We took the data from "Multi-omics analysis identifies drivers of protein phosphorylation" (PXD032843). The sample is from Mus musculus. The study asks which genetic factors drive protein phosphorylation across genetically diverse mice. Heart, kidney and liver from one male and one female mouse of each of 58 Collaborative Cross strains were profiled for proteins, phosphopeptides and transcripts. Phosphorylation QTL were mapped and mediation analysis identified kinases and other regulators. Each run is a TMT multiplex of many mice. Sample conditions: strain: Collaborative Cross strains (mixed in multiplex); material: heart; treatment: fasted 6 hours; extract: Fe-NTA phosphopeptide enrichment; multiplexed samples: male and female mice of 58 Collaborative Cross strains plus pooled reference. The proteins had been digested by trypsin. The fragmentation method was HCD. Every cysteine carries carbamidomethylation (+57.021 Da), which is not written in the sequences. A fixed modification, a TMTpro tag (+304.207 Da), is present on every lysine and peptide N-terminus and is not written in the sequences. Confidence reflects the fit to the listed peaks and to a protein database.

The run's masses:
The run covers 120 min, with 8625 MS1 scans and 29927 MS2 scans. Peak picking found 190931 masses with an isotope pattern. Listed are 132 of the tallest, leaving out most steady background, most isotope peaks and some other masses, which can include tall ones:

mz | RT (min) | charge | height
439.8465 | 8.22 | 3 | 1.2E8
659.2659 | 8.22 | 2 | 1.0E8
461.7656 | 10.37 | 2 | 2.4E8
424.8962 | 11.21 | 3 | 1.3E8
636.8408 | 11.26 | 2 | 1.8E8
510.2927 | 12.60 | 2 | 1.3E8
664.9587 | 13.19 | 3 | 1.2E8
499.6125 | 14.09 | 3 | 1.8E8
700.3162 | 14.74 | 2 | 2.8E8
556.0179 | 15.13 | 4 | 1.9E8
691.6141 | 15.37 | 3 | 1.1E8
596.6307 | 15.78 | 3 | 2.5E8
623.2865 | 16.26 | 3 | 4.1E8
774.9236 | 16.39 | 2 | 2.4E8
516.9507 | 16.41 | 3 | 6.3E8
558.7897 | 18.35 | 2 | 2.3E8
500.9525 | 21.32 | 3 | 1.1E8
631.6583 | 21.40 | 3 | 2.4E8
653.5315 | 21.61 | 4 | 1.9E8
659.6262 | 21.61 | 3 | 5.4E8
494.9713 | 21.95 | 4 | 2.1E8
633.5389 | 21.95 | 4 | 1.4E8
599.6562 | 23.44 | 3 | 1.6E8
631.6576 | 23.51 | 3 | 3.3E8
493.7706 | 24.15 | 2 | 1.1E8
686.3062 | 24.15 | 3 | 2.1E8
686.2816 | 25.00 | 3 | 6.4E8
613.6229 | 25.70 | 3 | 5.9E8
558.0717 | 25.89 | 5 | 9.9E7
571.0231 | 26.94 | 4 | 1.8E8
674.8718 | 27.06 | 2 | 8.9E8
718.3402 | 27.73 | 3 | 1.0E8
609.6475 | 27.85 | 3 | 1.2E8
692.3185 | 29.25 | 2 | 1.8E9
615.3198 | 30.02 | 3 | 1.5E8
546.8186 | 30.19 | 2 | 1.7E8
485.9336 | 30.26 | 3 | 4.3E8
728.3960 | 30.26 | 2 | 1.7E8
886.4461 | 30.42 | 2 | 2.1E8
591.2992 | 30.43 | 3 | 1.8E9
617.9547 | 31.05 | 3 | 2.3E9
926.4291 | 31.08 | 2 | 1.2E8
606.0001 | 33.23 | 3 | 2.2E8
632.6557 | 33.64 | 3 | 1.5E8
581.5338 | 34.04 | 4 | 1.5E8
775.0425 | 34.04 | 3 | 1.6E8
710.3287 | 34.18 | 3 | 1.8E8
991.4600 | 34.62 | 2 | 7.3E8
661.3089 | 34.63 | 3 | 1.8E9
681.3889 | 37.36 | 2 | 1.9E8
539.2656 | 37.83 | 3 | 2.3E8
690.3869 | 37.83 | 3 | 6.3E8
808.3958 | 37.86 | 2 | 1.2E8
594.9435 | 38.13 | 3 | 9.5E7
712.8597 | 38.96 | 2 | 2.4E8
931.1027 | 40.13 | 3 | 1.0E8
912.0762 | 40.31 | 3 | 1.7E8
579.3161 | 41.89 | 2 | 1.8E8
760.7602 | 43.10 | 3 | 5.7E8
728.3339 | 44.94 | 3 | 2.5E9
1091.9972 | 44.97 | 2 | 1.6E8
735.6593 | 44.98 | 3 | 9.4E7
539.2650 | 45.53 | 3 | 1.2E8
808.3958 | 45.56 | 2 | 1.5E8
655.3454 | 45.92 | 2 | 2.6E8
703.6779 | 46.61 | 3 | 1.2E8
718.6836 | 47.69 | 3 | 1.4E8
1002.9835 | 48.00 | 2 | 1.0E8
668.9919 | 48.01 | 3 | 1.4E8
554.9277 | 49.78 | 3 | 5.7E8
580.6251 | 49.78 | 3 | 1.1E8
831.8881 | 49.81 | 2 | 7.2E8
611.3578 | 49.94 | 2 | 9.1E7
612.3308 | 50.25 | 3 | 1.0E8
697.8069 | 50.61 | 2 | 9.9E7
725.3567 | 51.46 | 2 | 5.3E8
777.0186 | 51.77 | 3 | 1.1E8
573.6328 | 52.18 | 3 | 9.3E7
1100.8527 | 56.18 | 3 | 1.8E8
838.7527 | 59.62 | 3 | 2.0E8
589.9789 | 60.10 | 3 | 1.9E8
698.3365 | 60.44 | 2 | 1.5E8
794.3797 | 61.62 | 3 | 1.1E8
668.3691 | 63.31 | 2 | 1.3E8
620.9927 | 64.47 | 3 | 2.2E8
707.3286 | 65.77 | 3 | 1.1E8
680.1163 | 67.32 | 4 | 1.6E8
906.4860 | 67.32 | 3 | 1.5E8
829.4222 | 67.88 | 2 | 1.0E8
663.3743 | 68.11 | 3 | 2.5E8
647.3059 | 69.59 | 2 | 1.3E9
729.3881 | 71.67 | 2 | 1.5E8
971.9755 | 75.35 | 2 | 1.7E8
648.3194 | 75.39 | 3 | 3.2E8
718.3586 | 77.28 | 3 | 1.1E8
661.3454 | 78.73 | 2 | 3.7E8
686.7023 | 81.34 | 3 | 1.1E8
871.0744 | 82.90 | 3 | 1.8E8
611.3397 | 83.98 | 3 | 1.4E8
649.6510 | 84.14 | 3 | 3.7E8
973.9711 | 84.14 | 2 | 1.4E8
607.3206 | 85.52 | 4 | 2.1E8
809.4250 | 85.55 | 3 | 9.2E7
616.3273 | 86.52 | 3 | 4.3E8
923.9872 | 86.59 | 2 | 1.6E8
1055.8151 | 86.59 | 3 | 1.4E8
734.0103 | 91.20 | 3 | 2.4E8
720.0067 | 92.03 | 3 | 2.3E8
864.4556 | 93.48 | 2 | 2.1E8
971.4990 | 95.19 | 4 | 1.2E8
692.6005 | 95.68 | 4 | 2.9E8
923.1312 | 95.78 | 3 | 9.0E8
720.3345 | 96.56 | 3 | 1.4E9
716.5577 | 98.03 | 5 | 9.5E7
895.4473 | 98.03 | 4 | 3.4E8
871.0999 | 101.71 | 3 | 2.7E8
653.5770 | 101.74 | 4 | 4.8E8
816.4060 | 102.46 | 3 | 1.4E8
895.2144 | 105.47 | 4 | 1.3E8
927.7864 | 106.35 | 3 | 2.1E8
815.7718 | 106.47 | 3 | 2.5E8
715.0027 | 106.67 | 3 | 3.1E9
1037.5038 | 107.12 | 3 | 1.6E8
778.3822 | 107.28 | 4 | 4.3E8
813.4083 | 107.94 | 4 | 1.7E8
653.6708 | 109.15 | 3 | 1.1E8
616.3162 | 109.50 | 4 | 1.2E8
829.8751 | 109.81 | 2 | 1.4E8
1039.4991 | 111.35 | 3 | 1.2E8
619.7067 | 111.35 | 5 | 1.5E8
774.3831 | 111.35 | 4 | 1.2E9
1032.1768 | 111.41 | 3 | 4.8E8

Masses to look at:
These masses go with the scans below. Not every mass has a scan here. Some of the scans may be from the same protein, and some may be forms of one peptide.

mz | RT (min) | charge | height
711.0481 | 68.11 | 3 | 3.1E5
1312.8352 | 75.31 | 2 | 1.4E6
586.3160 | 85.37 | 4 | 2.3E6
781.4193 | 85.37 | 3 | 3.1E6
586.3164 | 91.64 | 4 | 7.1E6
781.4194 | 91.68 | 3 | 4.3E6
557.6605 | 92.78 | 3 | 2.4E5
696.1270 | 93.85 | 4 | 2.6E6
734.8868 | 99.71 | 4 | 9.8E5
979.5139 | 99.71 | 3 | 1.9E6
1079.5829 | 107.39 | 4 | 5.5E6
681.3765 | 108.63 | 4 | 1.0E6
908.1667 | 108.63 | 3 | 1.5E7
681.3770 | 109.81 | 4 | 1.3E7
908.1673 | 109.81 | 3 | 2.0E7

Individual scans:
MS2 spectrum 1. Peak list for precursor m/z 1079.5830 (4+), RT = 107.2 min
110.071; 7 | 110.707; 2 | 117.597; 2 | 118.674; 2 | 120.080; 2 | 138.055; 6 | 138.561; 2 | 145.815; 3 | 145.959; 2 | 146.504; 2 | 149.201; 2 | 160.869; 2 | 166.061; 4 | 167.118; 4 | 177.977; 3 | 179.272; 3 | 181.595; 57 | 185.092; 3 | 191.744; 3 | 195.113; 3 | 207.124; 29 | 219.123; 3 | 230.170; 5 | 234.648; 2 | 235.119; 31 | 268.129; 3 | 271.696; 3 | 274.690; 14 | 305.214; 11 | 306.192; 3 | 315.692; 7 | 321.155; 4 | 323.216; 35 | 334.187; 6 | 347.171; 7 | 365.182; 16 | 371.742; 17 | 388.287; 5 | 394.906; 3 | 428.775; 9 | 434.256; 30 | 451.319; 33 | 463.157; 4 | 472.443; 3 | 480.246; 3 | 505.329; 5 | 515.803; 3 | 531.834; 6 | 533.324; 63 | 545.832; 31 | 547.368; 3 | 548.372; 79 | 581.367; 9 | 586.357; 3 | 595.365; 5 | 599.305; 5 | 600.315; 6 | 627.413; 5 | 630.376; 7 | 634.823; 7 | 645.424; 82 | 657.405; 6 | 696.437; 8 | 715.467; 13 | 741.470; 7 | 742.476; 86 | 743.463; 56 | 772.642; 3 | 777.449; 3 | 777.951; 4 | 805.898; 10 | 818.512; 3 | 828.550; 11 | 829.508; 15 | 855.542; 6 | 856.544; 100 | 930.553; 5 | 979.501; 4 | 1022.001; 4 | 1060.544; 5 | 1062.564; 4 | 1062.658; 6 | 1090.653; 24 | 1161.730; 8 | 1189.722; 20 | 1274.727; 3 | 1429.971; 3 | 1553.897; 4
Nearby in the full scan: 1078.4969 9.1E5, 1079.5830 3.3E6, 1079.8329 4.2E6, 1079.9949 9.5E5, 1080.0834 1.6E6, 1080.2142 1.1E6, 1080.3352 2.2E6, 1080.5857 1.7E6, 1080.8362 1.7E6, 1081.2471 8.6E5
Proposed sequence: EVPLLPHVPPTS[Phospho]PPKS[Phospho]PVSDTLSGALTSPPPK
Probability: 40%
Could also be: EVPLLPHVPPTS[Phospho]PPKSPVSDTLS[Phospho]GALTSPPPK (prob. 10%); EVPLLPHVPPTS[Phospho]PPKSPVS[Phospho]DTLSGALTSPPPK (prob. 10%); EVPLLPHVPPT[Phospho]SPPKS[Phospho]PVSDTLSGALTSPPPK (prob. 5%); something else (prob. 35%)
Peak identities under the best match:
ion	m/z
b5	856.544
y4	742.476
y3	645.424
y2	548.372
b2	533.324
b4	743.463
y3^2+	323.216
y1	451.319
int. PH	235.119
b7^2+	545.832
b1	434.256
int. PH-28	207.124
b7	1090.653
b8	1189.722
y4^2+	371.742
y5	829.508
y2^2+	274.690
a4	715.467
a5	828.550
tag ion	305.214
a8	1161.730
H immonium	110.071
b3	630.376
int. PHV	334.187
int. PLLPHV	657.405
a7	1062.658
y3-18	627.413
b8^2+	595.365
a2	505.329
y6	930.553
b12-98^2+ M+1	777.951
int. PP-28	167.118
b12-98	1553.897
int. PPTS[Phospho]	463.157
int. SP	185.092
y9^2+	586.357
int. PP	195.113
b12-98^2+	777.449

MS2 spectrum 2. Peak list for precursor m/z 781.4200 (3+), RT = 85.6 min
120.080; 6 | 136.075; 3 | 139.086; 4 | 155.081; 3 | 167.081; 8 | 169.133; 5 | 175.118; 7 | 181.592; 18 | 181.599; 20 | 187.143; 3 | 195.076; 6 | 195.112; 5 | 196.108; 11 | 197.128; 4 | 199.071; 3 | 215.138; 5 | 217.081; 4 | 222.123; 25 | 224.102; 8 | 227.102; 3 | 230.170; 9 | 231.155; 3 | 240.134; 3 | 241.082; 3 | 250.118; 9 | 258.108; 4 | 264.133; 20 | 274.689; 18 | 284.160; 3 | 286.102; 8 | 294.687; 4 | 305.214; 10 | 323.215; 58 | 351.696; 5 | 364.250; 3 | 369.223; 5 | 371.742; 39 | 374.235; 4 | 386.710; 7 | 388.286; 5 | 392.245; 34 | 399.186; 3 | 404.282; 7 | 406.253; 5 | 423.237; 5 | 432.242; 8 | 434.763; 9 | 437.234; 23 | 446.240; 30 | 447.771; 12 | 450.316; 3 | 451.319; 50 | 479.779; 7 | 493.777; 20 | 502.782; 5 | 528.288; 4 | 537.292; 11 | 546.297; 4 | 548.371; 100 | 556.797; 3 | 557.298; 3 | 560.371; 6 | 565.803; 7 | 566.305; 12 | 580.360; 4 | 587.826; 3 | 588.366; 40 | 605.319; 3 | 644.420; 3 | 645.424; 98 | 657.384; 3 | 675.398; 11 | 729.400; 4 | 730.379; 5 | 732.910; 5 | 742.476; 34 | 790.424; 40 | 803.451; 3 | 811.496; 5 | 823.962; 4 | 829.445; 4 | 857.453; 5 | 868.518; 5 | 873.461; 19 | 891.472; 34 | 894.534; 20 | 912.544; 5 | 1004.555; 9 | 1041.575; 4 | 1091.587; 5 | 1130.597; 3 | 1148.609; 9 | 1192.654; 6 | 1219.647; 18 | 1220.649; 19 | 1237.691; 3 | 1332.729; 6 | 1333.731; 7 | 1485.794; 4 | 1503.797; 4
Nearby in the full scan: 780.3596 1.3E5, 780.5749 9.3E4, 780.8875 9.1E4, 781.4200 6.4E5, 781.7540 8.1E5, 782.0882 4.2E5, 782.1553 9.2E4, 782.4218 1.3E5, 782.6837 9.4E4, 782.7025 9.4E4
Proposed sequence: SPVSDTLSGALTS[Phospho]PPPK
Probability: 98%
Peak identities:
ion	m/z
y2	548.371
y3	645.424
y3^2+	323.215
y1	451.319
b3	588.366
b5	790.424
y4^2+	371.742
b1	392.245
b6	891.472
y4	742.476
y5-18^2+	446.240
b10 M+1	1220.649
b6-18	873.461
b10	1219.647
y2^2+	274.689
b4	675.398
tag ion	305.214
b9	1148.609
b7	1004.555
b11 M+1	1333.731
a3	560.371
b11	1332.729
y5-98^2+	406.253
int. PP	195.112
b8	1091.587
int. PV-28	169.133
y6-98	912.544
int. TL	215.138
y5-98	811.496
int. PV	197.128
int. DT	217.081
int. DT-18	199.071
a1	364.250
b4-18	657.384
int. PVSD	399.186
int. PVS	284.160
int. TL-28	187.143
b9-18	1130.597

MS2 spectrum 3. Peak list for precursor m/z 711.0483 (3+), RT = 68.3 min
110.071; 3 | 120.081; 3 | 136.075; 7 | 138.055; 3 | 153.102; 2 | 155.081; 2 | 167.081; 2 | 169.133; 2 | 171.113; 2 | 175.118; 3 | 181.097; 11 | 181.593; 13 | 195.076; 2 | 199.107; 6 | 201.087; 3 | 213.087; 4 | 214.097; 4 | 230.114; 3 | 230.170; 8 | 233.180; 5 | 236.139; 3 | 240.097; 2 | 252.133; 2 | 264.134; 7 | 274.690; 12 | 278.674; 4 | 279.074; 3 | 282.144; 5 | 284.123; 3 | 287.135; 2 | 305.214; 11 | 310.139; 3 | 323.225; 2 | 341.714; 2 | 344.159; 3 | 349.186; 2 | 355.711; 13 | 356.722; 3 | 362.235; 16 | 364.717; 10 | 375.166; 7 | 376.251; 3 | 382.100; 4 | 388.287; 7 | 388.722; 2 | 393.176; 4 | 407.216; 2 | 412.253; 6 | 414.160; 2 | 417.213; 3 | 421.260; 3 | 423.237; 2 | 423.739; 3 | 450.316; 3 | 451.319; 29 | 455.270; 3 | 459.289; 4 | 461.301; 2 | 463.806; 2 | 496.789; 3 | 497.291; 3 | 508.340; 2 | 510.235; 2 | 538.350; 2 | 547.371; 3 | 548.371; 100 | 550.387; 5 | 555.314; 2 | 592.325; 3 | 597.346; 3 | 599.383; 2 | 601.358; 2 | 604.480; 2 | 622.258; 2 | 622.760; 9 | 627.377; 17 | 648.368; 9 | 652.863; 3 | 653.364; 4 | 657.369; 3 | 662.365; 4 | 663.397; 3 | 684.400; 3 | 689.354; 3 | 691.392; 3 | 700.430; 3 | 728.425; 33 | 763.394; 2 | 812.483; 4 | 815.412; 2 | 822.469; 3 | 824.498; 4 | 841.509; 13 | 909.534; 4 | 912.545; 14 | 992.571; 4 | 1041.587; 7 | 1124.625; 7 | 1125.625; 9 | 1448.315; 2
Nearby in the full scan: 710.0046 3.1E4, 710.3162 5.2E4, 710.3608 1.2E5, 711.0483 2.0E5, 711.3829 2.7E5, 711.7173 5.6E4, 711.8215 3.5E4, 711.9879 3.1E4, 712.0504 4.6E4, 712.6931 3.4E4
Proposed sequence: GPPATLAET[Phospho]PTYPK
Probability: 99%
Peak identities:
ion	m/z
y2	548.371
b5	728.425
y1	451.319
b4	627.377
b1	362.235
b7	912.545
b6	841.509
y2^2+	274.690
int. PT-18	181.097
tag ion	305.214
b9-98 M+1	1125.625
b9-98	1124.625
b8	1041.587
Y immonium	136.075
int. PT	199.107
y5	909.534
y4	812.483
b2	459.289
y6-98	992.571
int. AET[Phospho]	382.100
a5	700.430
int. AE	201.087
y5^2+	455.270
y6-98^2+ M+1	497.291
y6-98^2+	496.789
int. T[Phospho]P	279.074
int. PT-28	171.113
a4	599.383

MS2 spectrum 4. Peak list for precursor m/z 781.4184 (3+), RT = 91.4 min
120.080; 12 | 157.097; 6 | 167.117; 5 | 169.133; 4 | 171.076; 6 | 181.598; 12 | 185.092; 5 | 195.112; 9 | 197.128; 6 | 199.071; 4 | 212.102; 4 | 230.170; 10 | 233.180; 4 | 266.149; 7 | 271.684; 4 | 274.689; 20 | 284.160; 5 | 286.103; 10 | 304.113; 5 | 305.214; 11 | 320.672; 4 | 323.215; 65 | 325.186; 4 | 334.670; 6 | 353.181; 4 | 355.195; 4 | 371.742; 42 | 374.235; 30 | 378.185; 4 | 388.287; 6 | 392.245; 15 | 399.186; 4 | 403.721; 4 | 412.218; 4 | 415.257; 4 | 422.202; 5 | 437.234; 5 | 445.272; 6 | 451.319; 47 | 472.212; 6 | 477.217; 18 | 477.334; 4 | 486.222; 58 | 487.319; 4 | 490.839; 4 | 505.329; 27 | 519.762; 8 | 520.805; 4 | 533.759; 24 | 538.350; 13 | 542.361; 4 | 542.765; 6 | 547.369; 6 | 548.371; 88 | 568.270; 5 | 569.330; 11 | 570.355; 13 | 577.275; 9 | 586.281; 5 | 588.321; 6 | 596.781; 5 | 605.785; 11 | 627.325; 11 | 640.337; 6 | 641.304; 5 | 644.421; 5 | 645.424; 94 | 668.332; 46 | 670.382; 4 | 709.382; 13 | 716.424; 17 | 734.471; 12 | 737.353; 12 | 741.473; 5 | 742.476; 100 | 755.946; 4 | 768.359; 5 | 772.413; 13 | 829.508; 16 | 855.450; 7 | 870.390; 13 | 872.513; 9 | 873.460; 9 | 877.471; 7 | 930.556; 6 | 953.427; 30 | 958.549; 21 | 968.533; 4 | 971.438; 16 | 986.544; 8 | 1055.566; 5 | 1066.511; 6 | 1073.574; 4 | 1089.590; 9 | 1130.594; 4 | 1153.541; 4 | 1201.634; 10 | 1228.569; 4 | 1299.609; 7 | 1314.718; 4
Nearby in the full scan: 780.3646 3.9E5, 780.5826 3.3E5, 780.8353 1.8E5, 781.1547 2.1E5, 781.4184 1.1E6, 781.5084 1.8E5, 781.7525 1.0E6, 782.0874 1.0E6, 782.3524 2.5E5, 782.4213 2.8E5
The same precursor as scan 2, but 6 min later. A modification may sit on another residue here, which would move the fragments between the two sites. Recurring here: that scan's y1, y2, y2^2+, y3, y3^2+, y4 and y4^2+.
Proposed sequence: S[Phospho]PVSDTLSGALTSPPPK
Probability: 99%
Peak identities:
ion	m/z
y4	742.476
y3	645.424
y2	548.371
y3^2+	323.215
y1	451.319
b3	668.332
y4^2+	371.742
b6-18	953.427
y2^2+	274.689
y5	829.508
b6	971.438
b3-98	570.355
b5-98	772.413
b5	870.390
b4-18	737.353
tag ion	305.214
b10-98	1201.634
int. SDT-18	286.103
int. PP	195.112
b6-98	873.460
b7-98	986.544
int. PVS-18	266.149
b10	1299.609
int. PV	197.128
b7-18	1066.511
a3	640.337
b1	472.212
int. SP-28	157.097
y6	930.556
int. PP-28	167.117
int. SP	185.092
int. PVS	284.160
int. SDT	304.113
b8-18	1153.541
y5^2+	415.257
int. PVSD	399.186
b11-98	1314.718
b9-98	1130.594
b8-98	1073.574
b9	1228.569
int. PV-28	169.133

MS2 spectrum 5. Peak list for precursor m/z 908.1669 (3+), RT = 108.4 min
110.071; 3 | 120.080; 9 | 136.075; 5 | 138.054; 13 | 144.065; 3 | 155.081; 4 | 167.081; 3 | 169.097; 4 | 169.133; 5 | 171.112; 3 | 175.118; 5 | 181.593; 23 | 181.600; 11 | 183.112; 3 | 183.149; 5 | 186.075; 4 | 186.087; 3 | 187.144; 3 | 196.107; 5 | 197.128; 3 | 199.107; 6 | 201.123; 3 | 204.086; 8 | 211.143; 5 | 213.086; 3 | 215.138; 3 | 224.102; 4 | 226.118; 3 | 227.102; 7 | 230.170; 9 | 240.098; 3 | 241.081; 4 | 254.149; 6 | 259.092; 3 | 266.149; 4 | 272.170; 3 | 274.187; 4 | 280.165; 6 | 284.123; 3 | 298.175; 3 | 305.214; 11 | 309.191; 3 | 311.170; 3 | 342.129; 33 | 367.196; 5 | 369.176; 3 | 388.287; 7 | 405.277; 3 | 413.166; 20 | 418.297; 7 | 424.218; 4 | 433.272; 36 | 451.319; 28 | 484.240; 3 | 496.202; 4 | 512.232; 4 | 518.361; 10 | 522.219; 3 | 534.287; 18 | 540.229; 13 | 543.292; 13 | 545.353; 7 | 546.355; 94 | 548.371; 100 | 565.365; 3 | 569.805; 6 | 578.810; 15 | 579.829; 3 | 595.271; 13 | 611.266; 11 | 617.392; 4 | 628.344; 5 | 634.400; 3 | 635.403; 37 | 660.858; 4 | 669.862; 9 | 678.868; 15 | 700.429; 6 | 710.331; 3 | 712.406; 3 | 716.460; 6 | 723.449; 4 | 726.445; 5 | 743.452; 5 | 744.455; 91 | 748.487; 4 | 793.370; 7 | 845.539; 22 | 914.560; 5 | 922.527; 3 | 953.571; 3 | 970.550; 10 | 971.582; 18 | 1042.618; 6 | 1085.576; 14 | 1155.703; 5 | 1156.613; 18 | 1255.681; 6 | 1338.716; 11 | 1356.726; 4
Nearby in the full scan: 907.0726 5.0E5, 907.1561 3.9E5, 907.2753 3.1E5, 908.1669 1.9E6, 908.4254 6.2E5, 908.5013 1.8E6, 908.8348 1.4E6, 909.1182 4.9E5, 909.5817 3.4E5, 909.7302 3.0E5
Proposed sequence: QIPTPEDAVTILAGS[Phospho]PLSPK
Probability: 99%
Peak identities:
ion	m/z
y2	548.371
b2	546.355
b4	744.455
y3	635.403
b1	433.272
int. PED	342.129
y1	451.319
y5	845.539
int. PEDA	413.166
b8	1156.613
y7-98	971.582
b7	1085.576
int. PTPED	540.229
b10-18	1338.716
int. PTPEDA	611.266
tag ion	305.214
a2	518.361
b6	970.550
int. PE	227.102
int. PT	199.107
y8-98	1042.618
int. PLS-18	280.165
a4	716.460
b9	1255.681
int. IP-28	183.149
y9-98	1155.703
b4-18	726.445
y6-98	914.560
int. IP	211.143
y3-18	617.392
y4	748.487
b10	1356.726
int. PEDAV	512.232
int. PLS	298.175
int. TI	215.138
int. VT-18	183.112
int. VT	201.123
int. AV	171.112
a1	405.277
int. TI-18	197.128
int. TI-28	187.144

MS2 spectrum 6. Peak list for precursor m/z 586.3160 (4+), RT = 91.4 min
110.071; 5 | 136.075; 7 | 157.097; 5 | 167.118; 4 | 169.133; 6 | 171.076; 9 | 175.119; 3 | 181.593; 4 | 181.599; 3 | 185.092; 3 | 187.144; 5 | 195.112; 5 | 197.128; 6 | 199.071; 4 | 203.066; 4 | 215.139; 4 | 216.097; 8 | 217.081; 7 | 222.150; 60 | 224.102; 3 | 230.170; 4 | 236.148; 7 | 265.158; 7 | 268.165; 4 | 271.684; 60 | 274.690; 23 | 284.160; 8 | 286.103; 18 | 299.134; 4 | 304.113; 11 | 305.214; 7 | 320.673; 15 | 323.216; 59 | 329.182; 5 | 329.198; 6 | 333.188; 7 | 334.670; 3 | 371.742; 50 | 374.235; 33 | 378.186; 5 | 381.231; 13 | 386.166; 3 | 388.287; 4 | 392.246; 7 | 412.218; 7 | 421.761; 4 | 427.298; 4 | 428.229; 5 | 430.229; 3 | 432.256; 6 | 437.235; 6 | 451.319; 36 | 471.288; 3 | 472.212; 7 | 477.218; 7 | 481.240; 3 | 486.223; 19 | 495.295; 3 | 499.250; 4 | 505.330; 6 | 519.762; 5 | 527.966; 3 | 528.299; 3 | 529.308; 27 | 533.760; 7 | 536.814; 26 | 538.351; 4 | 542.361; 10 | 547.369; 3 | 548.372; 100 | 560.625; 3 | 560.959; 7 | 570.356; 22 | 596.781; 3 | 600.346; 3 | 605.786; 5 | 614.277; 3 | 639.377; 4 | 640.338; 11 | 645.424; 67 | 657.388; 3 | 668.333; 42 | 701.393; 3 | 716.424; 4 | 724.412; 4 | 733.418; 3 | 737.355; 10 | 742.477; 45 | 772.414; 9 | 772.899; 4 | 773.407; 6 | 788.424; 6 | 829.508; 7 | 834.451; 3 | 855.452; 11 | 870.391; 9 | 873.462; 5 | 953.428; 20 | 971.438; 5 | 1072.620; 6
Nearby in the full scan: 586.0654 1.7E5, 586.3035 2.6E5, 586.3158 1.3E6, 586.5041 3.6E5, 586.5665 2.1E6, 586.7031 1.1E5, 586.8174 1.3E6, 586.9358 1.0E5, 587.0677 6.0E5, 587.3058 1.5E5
The same neutral mass as scan 4, at another charge and at about the same time. Shared peaks include scan 4's y1, y2, y2^2+, y3, y3^2+, y4, y4^2+ and y5.
Proposed sequence: S[Phospho]PVSDTLSGALTSPPPK
Probability: 99%
Peak identities:
ion	m/z
y2	548.372
y3	645.424
y3^2+	323.216
y4^2+	371.742
y4	742.477
b3	668.333
y1	451.319
y2^2+	274.690
b3-98	570.356
b6-18	953.428
int. SDT-18	286.103
a3	640.338
int. SDT	304.113
b4-18	737.355
b5-98	772.414
b5	870.391
int. SGA	216.097
int. PVS	284.160
b1	472.212
int. DT	217.081
tag ion	305.214
y5	829.508
int. PV	197.128
int. PV-28	169.133
int. PP	195.112
b6	971.438
int. TL-28	187.144
b6-98	873.462
int. LSGA	329.182
int. SP-28	157.097
int. TL	215.139
int. SD	203.066
int. DT-18	199.071
int. PP-28	167.118
int. SP	185.092
b4-98	657.388
b2-98	471.288

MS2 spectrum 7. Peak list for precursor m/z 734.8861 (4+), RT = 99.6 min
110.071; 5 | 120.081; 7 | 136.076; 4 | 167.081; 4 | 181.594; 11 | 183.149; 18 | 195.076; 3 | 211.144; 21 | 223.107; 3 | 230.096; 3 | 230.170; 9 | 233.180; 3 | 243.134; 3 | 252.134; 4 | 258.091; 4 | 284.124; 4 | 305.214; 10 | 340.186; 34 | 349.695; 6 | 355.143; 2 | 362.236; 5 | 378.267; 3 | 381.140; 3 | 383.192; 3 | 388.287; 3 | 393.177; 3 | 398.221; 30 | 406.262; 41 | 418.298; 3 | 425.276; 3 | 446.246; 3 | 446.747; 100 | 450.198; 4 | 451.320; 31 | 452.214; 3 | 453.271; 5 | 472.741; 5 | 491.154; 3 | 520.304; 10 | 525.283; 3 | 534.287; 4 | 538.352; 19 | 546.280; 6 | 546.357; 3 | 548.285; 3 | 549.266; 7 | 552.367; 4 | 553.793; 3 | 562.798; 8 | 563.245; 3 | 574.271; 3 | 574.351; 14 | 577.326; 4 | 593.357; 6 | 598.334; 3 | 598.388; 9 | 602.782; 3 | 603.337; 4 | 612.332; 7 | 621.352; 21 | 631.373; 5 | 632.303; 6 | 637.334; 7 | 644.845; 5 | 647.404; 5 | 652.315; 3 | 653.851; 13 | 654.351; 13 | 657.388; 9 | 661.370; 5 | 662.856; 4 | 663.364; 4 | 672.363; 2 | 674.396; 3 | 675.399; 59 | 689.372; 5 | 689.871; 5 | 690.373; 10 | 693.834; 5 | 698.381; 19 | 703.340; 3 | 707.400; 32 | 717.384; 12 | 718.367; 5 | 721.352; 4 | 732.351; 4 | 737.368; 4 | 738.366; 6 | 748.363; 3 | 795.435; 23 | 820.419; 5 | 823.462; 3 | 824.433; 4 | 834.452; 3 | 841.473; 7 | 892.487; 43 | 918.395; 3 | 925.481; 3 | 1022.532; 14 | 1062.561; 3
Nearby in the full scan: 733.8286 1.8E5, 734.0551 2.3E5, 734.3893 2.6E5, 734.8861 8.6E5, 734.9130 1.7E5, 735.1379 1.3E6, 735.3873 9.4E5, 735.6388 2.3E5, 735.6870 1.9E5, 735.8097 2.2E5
Proposed sequence: TPATPS[Phospho]PEGVTAVPLEIPPCSK
Probability: 90%
Peak identities:
ion	m/z
y5^2+	446.747
b4	675.399
y5	892.487
b1	406.262
int. PLE	340.186
y1	451.320
y4^2+	398.221
y4	795.435
int. PL	211.144
y3	698.381
y2	538.352
int. PL-28	183.149
b3	574.351
tag ion	305.214
b4-18	657.388
b6-98	841.473
y3^2+	349.695
a4	647.404
int. PLEI	453.271
int. PEG	284.124
int. PC	258.091
a3	546.357
a1	378.267
int. LE	243.134
int. PC-28	230.096
int. PEGV	383.192
int. PS[Phospho]PE	491.154
int. PPC	355.143

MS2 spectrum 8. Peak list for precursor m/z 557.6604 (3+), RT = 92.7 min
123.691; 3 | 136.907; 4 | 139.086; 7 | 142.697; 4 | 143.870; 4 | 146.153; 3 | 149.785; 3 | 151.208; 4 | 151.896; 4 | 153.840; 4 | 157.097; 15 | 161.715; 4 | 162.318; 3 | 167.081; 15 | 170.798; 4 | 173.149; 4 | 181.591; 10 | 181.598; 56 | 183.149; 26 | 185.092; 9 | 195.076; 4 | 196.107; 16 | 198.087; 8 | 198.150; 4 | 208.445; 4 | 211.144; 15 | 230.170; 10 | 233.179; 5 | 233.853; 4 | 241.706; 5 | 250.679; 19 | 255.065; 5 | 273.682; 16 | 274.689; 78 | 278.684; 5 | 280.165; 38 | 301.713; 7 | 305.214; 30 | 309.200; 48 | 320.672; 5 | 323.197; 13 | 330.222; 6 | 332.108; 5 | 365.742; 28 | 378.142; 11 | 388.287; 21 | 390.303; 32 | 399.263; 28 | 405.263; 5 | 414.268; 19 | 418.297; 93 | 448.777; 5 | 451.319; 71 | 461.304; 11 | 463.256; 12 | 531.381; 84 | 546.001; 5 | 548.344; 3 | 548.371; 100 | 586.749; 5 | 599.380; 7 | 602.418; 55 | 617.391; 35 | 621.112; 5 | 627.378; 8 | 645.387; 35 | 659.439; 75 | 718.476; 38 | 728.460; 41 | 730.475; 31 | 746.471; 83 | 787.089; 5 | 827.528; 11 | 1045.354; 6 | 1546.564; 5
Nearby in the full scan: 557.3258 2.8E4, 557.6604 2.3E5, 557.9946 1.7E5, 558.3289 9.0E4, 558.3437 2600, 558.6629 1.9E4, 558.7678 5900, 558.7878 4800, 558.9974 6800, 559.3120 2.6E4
Proposed sequence: ILAGSPLS[Phospho]PK
Probability: 99%
Peak identities:
ion	m/z
y2	548.371
b1	418.297
b2	531.381
b5	746.471
y2^2+	274.689
b4	659.439
y1	451.319
b3	602.418
y3-98^2+	309.200
b5-18	728.460
a5	718.476
y3-98	617.391
a1	390.303
y4-98	730.475
tag ion	305.214
y4-98^2+	365.742
int. PL-28	183.149
y5-98^2+	414.268
int. SP-18	167.081
int. SP-28	157.097
int. PL	211.144
y5^2+	463.256
int. PLS[Phospho]	378.142
y5-98	827.528
int. SP	185.092

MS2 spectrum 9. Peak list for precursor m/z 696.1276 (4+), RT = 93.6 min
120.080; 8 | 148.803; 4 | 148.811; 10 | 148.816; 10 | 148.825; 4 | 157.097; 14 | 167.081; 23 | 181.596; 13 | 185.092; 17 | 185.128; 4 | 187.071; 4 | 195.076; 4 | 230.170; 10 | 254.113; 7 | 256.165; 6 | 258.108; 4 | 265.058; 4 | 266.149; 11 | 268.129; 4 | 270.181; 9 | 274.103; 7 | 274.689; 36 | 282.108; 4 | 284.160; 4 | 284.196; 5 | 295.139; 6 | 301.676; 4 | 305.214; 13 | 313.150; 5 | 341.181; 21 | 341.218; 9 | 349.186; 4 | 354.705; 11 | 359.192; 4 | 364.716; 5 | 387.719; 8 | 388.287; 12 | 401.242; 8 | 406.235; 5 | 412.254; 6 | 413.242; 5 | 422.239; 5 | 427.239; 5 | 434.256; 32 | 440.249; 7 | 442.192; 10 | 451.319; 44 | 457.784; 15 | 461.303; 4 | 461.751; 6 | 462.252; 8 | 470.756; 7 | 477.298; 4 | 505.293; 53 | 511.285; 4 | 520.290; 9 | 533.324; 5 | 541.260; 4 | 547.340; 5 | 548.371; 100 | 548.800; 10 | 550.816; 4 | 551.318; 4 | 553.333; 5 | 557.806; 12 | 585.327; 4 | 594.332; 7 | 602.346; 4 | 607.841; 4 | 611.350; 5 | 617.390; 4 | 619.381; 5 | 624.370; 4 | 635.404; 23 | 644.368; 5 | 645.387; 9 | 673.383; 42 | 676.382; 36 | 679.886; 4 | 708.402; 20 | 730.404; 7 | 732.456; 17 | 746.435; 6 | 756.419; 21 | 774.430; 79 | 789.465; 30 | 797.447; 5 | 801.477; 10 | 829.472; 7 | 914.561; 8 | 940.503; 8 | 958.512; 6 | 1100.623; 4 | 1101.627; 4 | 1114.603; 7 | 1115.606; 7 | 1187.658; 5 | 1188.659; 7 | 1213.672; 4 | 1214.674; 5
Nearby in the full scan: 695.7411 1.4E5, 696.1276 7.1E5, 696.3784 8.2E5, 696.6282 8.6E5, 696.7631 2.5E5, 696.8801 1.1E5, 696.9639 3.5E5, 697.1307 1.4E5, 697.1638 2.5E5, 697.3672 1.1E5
Proposed sequence: EAPATPSVGVIAVSGEIS[Phospho]PSPK
Probability: 99%
Peak identities:
ion	m/z
y2	548.371
b5	774.430
b2	505.293
y1	451.319
b4	673.383
y2^2+	274.689
b1	434.256
int. PS-18	167.081
y3	635.404
int. APAT	341.181
b5-18	756.419
int. PS	185.092
y4	732.456
y6-98^2+	457.784
int. VG	157.097
tag ion	305.214
int. PSV-18	266.149
y5-98	801.477
int. GVIA	341.218
a4	645.387
int. GVI	270.181
y5-98^2+	401.242
b7-18	940.503
y6-98	914.561
int. SGE	274.103
y9-98^2+	594.332
int. PSVGV	440.249
b9 M+1	1115.606
y9-98 M+1	1188.659
b9	1114.603
b7	958.512
a5	746.435
int. VGV	256.165
y9-98	1187.658
int. PSVGVI	553.333
int. VIA	284.196
b10 M+1	1214.674
y8-98^2+ M+1	551.318
b3	602.346
a2	477.298
y8-98 M+1	1101.627
y8-98	1100.623
y3-18	617.390
int. IA	185.128
y8-98^2+	550.816
b10	1213.672
int. S[Phospho]P	265.058
int. GE	187.071
int. PSV	284.160

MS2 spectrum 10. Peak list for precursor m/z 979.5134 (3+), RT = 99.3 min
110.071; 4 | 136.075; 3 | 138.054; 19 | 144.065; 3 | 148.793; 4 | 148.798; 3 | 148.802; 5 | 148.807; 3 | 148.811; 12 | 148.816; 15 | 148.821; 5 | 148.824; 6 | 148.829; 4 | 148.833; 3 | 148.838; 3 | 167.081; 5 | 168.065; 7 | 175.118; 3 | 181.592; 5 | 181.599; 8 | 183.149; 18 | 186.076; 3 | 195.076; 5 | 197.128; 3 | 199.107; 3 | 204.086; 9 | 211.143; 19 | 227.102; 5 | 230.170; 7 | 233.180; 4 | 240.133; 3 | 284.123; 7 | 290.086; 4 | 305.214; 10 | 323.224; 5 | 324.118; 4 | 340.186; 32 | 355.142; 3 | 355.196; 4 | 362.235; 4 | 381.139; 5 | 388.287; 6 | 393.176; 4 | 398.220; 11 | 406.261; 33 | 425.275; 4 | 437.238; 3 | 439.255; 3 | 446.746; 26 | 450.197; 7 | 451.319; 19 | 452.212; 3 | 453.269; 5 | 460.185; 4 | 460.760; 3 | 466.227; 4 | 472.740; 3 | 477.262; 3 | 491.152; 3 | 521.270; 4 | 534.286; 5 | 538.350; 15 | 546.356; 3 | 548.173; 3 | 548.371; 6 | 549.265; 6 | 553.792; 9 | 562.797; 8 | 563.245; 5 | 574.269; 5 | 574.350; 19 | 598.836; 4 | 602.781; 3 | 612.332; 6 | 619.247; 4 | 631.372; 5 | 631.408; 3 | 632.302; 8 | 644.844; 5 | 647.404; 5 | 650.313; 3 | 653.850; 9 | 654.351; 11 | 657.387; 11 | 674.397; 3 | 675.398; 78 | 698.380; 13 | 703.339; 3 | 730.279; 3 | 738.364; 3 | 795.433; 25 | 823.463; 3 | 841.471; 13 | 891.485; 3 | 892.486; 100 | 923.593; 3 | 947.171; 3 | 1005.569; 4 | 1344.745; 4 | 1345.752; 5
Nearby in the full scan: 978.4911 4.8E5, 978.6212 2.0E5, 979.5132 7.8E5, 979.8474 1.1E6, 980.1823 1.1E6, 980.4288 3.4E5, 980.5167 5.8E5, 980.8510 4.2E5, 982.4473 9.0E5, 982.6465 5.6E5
The same neutral mass as scan 7, at another charge and at about the same time. The peaks in common include that scan's b4, y1, y2, y3, y4, y4^2+, y5 and y5^2+.
Proposed sequence: TPATPS[Phospho]PEGVTAVPLEIPPCSK
Probability: 99%
Peak identities:
ion	m/z
y5	892.486
b4	675.398
b1	406.261
int. PLE	340.186
y5^2+	446.746
y4	795.433
int. PL	211.143
b3	574.350
y1	451.319
int. PL-28	183.149
y2	538.350
b6-98	841.471
y3	698.380
y4^2+	398.220
b4-18	657.387
tag ion	305.214
int. PEG	284.123
a4	647.404
int. PE	227.102
int. PLEI	453.269
y9 M+1	1345.752
y6	1005.569
y9	1344.745
int. PS[Phospho]PEG	548.173
int. PS[Phospho]PE	491.152
int. EIPP	437.238
int. VP	197.128
a3	546.356
int. PPC	355.142
int. VPLE	439.255
int. TP	199.107

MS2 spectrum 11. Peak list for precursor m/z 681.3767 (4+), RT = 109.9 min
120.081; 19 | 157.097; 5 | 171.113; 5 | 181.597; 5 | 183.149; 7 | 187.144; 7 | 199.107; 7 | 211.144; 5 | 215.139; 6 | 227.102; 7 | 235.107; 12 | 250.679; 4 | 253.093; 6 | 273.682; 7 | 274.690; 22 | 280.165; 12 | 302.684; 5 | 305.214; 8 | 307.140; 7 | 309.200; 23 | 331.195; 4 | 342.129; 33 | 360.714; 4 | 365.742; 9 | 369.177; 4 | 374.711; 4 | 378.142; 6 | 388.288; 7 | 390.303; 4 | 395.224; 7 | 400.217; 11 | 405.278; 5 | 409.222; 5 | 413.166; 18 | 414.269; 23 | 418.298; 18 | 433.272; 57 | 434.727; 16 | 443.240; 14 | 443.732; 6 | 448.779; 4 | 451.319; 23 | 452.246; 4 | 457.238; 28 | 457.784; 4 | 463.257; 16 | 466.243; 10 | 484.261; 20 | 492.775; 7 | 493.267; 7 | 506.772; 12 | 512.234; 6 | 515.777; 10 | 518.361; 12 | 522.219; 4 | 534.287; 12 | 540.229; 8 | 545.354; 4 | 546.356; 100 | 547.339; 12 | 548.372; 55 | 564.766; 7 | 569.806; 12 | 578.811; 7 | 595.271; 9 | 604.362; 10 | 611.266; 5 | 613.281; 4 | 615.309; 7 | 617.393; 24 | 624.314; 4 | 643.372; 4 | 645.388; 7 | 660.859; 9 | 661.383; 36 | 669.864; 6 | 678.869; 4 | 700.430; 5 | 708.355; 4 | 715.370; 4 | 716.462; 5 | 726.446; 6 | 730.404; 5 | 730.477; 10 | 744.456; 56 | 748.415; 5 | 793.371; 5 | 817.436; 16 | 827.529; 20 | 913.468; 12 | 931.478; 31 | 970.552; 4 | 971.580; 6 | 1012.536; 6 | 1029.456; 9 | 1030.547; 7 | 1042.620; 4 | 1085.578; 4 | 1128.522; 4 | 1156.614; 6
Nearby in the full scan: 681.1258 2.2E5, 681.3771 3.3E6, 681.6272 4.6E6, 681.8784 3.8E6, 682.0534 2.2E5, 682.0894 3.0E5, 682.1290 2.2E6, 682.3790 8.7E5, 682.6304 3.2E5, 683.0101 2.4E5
The same neutral mass as scan 5, in a different charge state, but 2 min later. A modification may sit on another residue here, which would move the fragments between the two sites. Shared peaks include scan 5's b1, b2, b4, b6, b7, b8, y1 and y2.
Proposed sequence: QIPTPEDAVTILAGSPLS[Phospho]PK
Probability: 99%
Peak identities:
ion	m/z
b2	546.356
b1	433.272
b4	744.456
y2	548.372
int. PED	342.129
y3-98	617.393
y1	451.319
y3-98^2+	309.200
y5-98^2+	414.269
y2^2+	274.690
y5-98	827.529
int. PEDA	413.166
y5^2+	463.257
a2	518.361
y6^2+	506.772
y4-98	730.477
y4-98^2+	365.742
tag ion	305.214
int. PTPED	540.229
int. TI-28	187.144
int. IP-28	183.149
int. PE	227.102
int. PT	199.107
int. PLS[Phospho]	378.142
b4-18	726.446
b8	1156.614
int. PEDAV	512.234
y6	1012.536
int. TI	215.139
y7-98	971.580
int. IP	211.144
int. PTPEDA	611.266
a4	716.462
a1	405.278
int. AV	171.113
b7	1085.578
y3	715.370
int. PEDAVT	613.281
b6	970.552
y8-98	1042.620
y6-98^2+	457.784

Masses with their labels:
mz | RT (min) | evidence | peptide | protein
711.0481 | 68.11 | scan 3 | GPPATLAET[Phospho]PTYPK | Naca
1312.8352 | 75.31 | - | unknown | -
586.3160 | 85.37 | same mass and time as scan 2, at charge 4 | SPVSDTLSGALTS[Phospho]PPPK | Naca
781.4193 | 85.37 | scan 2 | SPVSDTLSGALTS[Phospho]PPPK | Naca
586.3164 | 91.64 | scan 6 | S[Phospho]PVSDTLSGALTSPPPK | Naca
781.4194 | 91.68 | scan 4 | S[Phospho]PVSDTLSGALTSPPPK | Naca
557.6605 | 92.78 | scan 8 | ILAGSPLS[Phospho]PK | Naca
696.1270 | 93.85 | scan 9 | EAPATPSVGVIAVSGEIS[Phospho]PSPK | Naca
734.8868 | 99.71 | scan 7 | TPATPS[Phospho]PEGVTAVPLEIPPCSK | Naca
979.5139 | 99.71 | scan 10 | TPATPS[Phospho]PEGVTAVPLEIPPCSK | Naca
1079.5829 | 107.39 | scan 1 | EVPLLPHVPPTS[Phospho]PPKS[Phospho]PVSDTLSGALTSPPPK (only a guess) | Naca, if the peptide is right
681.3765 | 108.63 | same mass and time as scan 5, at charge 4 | QIPTPEDAVTILAGS[Phospho]PLSPK | Naca
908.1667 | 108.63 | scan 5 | QIPTPEDAVTILAGS[Phospho]PLSPK | Naca
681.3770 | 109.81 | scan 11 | QIPTPEDAVTILAGSPLS[Phospho]PK | Naca
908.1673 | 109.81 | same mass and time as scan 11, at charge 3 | QIPTPEDAVTILAGSPLS[Phospho]PK | Naca

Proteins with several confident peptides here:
- Scans 2, 3, 4, 5, 6, 7, 8, 9, 10 and 11: 6 peptides of Nascent polypeptide-associated complex subunit alpha, muscle-specific form (Naca, P70670). These scans cover residues 951-981, 992-1013, 1160-1179 and 1189-1210 of its 2187 residues. Scan 1 may belong here too.